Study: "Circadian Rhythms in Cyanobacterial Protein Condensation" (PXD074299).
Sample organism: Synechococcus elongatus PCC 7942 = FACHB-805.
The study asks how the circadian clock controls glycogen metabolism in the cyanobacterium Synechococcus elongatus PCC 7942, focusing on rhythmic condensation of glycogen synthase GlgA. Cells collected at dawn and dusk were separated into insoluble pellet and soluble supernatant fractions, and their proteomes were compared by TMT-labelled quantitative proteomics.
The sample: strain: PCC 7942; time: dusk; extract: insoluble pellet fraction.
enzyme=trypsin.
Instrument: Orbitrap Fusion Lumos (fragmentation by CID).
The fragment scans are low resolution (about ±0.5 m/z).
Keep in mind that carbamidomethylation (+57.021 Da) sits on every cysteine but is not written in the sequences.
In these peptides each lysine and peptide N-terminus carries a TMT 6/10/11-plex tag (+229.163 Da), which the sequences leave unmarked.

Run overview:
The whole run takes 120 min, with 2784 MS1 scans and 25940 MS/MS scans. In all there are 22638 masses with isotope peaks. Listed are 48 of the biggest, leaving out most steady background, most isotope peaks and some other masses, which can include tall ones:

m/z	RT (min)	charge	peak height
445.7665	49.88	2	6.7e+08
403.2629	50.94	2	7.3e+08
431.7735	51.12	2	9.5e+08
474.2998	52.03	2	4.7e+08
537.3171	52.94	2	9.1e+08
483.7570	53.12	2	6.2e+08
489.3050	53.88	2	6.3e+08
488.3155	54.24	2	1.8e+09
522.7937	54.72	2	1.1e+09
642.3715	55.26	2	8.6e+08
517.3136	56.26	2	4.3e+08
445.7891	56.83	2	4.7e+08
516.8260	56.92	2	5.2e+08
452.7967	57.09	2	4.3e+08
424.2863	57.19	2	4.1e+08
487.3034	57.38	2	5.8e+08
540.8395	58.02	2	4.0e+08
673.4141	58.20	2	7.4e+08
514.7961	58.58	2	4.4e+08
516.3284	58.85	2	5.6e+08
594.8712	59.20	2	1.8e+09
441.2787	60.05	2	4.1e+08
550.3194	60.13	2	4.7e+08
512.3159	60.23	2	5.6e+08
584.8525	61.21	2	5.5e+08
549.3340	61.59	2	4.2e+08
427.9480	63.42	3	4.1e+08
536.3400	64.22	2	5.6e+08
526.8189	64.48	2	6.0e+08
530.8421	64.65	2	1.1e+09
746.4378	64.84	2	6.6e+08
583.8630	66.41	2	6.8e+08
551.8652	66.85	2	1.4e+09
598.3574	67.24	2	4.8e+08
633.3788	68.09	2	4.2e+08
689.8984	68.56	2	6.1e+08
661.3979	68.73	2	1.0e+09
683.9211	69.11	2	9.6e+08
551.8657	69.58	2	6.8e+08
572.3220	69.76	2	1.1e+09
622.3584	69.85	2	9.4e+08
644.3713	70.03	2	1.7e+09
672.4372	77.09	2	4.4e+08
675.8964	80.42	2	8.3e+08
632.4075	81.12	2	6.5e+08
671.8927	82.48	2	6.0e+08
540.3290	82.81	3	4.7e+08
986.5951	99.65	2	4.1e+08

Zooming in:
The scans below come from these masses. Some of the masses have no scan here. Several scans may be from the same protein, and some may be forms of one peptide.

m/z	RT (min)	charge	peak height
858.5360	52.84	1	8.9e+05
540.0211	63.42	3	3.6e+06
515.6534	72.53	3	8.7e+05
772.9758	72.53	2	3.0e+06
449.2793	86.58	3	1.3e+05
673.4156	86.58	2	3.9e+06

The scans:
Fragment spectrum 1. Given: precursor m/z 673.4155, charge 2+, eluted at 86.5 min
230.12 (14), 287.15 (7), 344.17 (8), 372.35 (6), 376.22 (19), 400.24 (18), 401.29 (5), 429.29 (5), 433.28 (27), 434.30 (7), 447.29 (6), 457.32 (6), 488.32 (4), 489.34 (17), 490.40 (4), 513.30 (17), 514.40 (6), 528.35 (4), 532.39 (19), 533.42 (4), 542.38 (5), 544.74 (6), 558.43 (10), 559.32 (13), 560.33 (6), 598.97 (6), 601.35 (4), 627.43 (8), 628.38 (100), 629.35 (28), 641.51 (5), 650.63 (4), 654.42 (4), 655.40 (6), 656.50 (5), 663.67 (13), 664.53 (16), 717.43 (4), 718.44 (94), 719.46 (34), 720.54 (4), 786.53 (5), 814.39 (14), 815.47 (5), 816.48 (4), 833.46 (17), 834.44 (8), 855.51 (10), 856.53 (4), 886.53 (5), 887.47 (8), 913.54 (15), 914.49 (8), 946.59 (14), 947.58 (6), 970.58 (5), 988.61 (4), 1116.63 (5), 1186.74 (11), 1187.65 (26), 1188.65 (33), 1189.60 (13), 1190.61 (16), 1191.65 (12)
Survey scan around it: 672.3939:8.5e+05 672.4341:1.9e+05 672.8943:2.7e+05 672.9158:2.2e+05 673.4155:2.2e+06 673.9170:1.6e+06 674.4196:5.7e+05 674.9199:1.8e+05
Match: GLLDWVGK (prob. 0.99)
From: Nitrogen assimilation regulatory protein (Synpcc7942_1527, Q31N12)
Interpreted peaks:
376.22  y1
433.28  y2
532.39  y3
718.44  y4
833.46  y5
946.59  y6
287.15  b1
400.24  b2
513.30  b3
628.38  b4
814.39  b5
913.54  b6
970.58  b7
372.35  a2
786.53  a5
664.53  precursor-H2O^2
401.29  b2 iso1
434.30  y2 iso1
533.42  y3 iso1
629.35  b4 iso1
719.46  y4 iso1
834.44  y5 iso1
914.49  b6 iso1
947.58  y6 iso1

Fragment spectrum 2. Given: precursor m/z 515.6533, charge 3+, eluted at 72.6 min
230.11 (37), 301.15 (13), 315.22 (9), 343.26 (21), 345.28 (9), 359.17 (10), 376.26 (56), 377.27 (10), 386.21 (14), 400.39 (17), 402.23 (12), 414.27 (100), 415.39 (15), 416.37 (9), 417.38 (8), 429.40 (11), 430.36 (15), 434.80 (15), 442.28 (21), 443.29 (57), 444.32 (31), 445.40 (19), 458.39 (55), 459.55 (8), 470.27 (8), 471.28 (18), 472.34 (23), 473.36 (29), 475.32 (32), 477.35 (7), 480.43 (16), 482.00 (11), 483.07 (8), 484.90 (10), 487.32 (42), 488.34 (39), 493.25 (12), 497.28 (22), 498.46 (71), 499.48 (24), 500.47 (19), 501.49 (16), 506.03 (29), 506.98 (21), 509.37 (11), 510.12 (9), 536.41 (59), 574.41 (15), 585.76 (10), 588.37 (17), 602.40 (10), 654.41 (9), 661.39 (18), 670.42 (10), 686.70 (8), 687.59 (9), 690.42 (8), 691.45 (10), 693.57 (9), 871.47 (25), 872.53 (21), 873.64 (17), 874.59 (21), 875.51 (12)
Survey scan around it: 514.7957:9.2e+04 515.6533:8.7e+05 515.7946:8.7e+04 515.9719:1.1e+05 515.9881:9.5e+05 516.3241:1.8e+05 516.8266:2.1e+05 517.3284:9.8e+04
Match: ELQPYVIPK (prob. 0.90)
From: Nitrogen assimilation regulatory protein (Synpcc7942_1527, Q31N12)
Interpreted peaks:
376.26  y1
343.26  y4^2
359.17  b1
472.34  b2
480.43  b6^2
473.36  y2 or y6^2
377.27  y1 iso1

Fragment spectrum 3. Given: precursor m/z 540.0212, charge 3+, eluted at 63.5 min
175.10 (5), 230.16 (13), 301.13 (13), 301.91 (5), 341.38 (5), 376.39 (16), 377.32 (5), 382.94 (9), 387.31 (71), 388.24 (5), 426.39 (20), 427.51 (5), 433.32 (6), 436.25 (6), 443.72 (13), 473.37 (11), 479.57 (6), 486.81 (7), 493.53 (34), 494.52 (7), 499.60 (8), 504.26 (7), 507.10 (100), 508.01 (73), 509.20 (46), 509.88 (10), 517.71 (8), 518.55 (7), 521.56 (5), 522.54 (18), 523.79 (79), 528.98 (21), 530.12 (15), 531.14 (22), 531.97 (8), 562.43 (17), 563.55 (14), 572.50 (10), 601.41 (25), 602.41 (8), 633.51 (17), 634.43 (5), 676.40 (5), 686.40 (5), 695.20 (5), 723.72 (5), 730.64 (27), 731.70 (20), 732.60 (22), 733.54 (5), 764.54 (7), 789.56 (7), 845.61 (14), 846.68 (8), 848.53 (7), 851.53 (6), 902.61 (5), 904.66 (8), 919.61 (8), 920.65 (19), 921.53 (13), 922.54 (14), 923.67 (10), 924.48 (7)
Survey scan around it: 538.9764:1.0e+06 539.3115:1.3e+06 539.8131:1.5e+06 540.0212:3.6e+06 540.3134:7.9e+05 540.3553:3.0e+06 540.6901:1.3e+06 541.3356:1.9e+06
Match: KADIVASVK (prob. 0.99)
From: Nitrogen assimilation regulatory protein (Synpcc7942_1527, Q31N12)
Interpreted peaks:
376.39  y1
562.43  y3
633.51  y4
732.60  y5
845.61  y6
387.31  b3^2
443.72  b4^2
493.53  b5^2
528.98  b6^2
572.50  b7^2
377.32  y1 iso1
634.43  y4 iso1
733.54  y5 iso1
846.68  y6 iso1

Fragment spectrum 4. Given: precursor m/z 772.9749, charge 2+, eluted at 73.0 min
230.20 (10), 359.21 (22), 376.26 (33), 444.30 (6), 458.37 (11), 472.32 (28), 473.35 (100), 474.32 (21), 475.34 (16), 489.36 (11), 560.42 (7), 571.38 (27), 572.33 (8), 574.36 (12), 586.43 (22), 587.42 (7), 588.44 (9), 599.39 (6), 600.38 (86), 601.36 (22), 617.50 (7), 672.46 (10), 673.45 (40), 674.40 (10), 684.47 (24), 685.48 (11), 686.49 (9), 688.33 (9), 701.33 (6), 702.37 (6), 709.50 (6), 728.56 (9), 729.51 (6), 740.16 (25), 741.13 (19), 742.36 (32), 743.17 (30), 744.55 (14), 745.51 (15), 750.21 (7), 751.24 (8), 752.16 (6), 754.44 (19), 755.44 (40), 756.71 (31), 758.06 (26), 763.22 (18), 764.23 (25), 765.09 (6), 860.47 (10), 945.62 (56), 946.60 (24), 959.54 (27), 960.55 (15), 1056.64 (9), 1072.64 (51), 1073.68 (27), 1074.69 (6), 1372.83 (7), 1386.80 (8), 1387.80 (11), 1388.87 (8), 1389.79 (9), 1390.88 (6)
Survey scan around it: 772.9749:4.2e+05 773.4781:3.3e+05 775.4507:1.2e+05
Same neutral mass as scan 2, at another charge and at about the same time. Shared peaks include that scan's b1, b2 and y1.
Match: ELQPYVIPK (prob. 0.99)
From: Nitrogen assimilation regulatory protein (Synpcc7942_1527, Q31N12)
Interpreted peaks:
376.26  y1
473.35  y2
586.43  y3
685.48  y4
945.62  y6
1073.68  y7
359.21  b1
472.32  b2
600.38  b3
860.47  b5
959.54  b6
1072.64  b7
1056.64  y7-NH3
444.30  a2
764.23  precursor-H2O^2
474.32  y2 iso1
587.42  y3 iso1
601.36  b3 iso1
946.60  y6 iso1
960.55  b6 iso1
1074.69  y7 iso1

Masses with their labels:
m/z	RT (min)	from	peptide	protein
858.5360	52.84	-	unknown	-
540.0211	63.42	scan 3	KADIVASVK	Nitrogen assimilation regulatory protein (Q31N12)
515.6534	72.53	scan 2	ELQPYVIPK	Nitrogen assimilation regulatory protein (Q31N12)
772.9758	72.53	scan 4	ELQPYVIPK	Nitrogen assimilation regulatory protein (Q31N12)
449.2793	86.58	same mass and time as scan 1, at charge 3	GLLDWVGK	Nitrogen assimilation regulatory protein (Q31N12)
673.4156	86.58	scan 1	GLLDWVGK	Nitrogen assimilation regulatory protein (Q31N12)

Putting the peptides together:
- Scans 1, 2, 3 and 4: 3 peptides of Nitrogen assimilation regulatory protein (Synpcc7942_1527, Q31N12). These scans cover residues 148-156, 239-246 and 322-330 of its 838 residues.